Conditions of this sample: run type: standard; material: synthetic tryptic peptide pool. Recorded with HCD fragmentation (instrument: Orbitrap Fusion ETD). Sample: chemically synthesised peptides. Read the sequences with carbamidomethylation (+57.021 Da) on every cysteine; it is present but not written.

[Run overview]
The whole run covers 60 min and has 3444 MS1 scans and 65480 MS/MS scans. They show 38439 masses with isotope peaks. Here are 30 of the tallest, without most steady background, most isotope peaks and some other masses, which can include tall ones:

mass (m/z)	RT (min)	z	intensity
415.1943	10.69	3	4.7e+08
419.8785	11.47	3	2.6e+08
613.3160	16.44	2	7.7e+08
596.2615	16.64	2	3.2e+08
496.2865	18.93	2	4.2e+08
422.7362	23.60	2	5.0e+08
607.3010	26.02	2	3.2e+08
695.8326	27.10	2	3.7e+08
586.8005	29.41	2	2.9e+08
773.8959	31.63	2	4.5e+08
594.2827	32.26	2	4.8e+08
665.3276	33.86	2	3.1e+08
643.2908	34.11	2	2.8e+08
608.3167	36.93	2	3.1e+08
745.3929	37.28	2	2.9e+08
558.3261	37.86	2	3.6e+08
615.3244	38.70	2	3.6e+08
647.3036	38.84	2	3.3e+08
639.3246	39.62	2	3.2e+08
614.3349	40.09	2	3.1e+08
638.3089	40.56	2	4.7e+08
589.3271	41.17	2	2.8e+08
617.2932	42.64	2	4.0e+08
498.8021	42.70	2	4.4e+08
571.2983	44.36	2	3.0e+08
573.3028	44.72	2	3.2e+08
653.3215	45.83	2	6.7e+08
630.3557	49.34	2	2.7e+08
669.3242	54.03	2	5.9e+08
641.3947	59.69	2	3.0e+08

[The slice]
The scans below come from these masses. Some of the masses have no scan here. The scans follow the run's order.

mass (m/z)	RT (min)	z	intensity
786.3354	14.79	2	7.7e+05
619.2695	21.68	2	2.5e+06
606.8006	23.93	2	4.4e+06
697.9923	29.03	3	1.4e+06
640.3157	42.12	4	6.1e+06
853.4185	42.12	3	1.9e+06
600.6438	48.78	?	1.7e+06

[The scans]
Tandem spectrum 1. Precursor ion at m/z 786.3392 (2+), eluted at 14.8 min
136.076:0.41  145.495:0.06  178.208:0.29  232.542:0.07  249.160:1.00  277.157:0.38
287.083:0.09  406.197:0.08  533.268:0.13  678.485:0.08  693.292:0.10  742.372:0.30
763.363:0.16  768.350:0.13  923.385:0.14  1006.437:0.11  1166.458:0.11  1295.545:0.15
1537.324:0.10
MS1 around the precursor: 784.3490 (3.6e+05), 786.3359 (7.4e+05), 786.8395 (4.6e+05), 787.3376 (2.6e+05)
Putative peptide: LYECNETEKTGNN, probable, 90%
Fragment assignments:
ion	m/z
y(5)	533.268
y(7)	763.363
y(9)	1006.437
y(10)	1166.458
y(11)	1295.545
b(2)	277.157
b(3)	406.197
a(2)	249.160
Imm-Y	136.076

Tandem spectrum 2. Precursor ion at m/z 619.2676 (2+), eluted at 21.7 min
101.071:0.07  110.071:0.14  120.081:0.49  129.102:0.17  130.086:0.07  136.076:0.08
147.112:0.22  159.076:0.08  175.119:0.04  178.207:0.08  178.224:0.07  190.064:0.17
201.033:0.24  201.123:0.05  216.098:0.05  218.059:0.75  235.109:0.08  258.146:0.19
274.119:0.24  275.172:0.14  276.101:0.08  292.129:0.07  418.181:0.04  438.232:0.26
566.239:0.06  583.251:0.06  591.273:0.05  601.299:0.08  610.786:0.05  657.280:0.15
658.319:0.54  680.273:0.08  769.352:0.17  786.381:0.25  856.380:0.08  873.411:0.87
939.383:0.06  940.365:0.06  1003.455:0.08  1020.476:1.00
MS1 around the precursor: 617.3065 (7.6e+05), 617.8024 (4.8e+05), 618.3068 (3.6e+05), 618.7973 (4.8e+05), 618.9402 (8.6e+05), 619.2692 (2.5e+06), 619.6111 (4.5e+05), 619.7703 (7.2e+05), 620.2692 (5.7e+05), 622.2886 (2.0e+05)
Putative peptide: GCFSQGYYQK, secure, 99%
Fragment assignments:
ion	m/z
y(1)	147.112
y(2)	275.172
y(3)	438.232
y(4)	601.299
y(5)	658.319
y(6)	786.381
y(7)	873.411
y(8)	1020.476
b(2)	218.059
y(1)-H2O	129.102
y(1)-NH3	130.086
y(2)-NH3	258.146
y(6)-NH3	769.352
y(7)-NH3	856.380
y(8)-NH3	1003.455
a(2)	190.064
int SQ	216.098
int FS	235.109
int YQ	292.129
Imm-Q	101.071
Imm-F	120.081
Imm-Y	136.076

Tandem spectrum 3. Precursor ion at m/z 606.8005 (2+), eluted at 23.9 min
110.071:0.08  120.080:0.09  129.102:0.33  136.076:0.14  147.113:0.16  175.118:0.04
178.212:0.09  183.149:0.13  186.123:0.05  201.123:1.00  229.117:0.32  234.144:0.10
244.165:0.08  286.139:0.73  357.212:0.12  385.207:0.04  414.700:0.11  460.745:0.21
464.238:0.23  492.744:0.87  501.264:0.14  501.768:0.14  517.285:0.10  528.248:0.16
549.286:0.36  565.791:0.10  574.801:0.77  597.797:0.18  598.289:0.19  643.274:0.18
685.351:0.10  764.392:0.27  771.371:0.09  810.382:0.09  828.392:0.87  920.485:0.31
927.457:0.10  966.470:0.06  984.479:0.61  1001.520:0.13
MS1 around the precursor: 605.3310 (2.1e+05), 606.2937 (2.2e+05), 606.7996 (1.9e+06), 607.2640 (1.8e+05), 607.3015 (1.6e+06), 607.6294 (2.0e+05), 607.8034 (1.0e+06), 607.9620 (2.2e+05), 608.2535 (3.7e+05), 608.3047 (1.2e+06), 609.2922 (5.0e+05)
Putative peptide: DIGVGKDFM[+15.9949]SK, secure, 99%
Fragment assignments:
ion	m/z
y(1)	147.113
y(2)	234.144
y(4)	528.248
y(5)	643.274
y(6)	771.371
y(7)	828.392
y(7)++	414.700
y(8)	927.457
y(8)++	464.238
y(9)	984.479
y(9)++	492.744
y(10)++	549.286
b(2)	229.117
b(3)	286.139
b(4)	385.207
b(7)	685.351
y(1)-H2O	129.102
y(7)-CH4SO	764.392
y(7)-H2O	810.382
y(9)-CH4SO	920.485
y(9)-H2O	966.470
y(9)-CH4SO++	460.745
y(10)-CH4SO++	517.285
a(2)	201.123
a(4)	357.212
p-CH4SO++	574.801
p-H2O++	597.797
p-NH3++	598.289
int GK	186.123
Imm-F	120.080

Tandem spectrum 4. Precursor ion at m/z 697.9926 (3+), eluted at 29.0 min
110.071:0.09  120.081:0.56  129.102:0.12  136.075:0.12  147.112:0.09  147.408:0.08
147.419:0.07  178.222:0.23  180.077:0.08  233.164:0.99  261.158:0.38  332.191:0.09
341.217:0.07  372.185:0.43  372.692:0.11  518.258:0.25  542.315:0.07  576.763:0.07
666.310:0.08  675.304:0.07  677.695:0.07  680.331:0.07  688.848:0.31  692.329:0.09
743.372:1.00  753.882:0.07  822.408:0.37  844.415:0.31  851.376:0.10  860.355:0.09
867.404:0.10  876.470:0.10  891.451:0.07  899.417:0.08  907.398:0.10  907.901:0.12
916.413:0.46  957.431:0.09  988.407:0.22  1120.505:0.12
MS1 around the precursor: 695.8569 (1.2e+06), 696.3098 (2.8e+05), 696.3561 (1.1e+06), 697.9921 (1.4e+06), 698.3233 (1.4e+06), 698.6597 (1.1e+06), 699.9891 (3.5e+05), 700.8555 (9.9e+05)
Putative peptide: FIIDDHTDYQTPQGENAK, probable, 90%
Fragment assignments:
ion	m/z
y(1)	147.112
y(3)	332.191
y(5)	518.258
y(7)	743.372
y(7)++	372.185
y(8)	844.415
y(16)++	916.413
b(2)	261.158
b(8)	957.431
b(9)	1120.505
b(11)++	675.304
y(1)-H2O	129.102
y(15)-NH3++	851.376
y(16)-H2O++	907.398
y(16)-NH3++	907.901
b(11)-H2O++	666.310
a(2)	233.164
p-NH3+++	692.329
Imm-H	110.071
Imm-F	120.081
Imm-Y	136.075
y(7)++ isotope	372.692

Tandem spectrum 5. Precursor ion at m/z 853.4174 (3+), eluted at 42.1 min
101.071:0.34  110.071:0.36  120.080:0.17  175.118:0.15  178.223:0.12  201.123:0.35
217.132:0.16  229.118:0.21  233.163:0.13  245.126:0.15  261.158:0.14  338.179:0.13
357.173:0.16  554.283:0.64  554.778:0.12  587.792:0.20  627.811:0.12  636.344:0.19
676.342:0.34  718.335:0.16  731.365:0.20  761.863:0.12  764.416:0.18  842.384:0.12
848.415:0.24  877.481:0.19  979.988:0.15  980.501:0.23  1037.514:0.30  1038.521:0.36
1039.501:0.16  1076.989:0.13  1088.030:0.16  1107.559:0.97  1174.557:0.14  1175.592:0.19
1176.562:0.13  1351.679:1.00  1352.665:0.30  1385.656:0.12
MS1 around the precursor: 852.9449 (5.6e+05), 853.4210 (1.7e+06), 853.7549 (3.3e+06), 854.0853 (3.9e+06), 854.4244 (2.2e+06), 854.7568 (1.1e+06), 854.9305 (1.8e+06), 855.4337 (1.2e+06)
Putative peptide: AGQESQHCFLLLHCLQGGVFTR, probable, 90%
Fragment assignments:
ion	m/z
y(1)	175.118
y(6)	636.344
y(7)	764.416
y(8)	877.481
y(9)	1037.514
y(10)	1174.557
y(10)++	587.792
a(2)	101.071
Imm-H	110.071
Imm-F	120.080
y(9) isotope	1038.521

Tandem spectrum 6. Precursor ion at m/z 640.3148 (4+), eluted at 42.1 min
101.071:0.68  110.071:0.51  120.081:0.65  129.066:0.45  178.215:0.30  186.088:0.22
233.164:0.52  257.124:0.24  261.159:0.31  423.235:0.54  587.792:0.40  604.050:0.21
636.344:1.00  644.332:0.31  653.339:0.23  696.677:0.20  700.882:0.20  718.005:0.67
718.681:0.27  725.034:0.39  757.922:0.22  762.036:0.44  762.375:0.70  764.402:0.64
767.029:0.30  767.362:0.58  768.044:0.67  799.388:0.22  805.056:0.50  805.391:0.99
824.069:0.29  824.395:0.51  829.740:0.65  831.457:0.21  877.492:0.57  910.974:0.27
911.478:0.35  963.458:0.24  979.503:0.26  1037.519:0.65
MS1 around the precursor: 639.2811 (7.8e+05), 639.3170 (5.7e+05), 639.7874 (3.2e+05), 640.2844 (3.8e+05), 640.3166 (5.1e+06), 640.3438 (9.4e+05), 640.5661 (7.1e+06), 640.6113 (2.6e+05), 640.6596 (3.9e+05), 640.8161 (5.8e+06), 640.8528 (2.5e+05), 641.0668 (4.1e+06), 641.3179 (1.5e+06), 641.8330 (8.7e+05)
The same neutral mass as scan 5, at another charge and at about the same time. The peaks in common include scan 5's y(6), y(7), y(8), y(9) and y(10)++.
Putative peptide: AGQESQHCFLLLHCLQGGVFTR, secure, 99%
Fragment assignments:
ion	m/z
y(3)	423.235
y(6)	636.344
y(7)	764.402
y(8)	877.492
y(9)	1037.519
y(10)++	587.792
y(11)++	644.332
y(12)++	700.882
y(15)++	910.974
y(16)++	979.503
y(16)+++	653.339
y(18)+++	725.034
y(19)+++	768.044
y(21)+++	829.740
b(2)	129.066
b(3)	257.124
a(2)	101.071
int GQ	186.088
int FL-CO	233.164
int FL	261.159
Imm-H	110.071
Imm-F	120.081
y(15)++ isotope	911.478

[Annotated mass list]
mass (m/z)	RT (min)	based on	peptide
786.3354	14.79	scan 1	LYECNETEKTGNN
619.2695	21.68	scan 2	GCFSQGYYQK
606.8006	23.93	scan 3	DIGVGKDFM[+15.9949]SK
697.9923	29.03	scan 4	FIIDDHTDYQTPQGENAK
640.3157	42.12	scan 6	AGQESQHCFLLLHCLQGGVFTR
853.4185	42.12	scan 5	AGQESQHCFLLLHCLQGGVFTR
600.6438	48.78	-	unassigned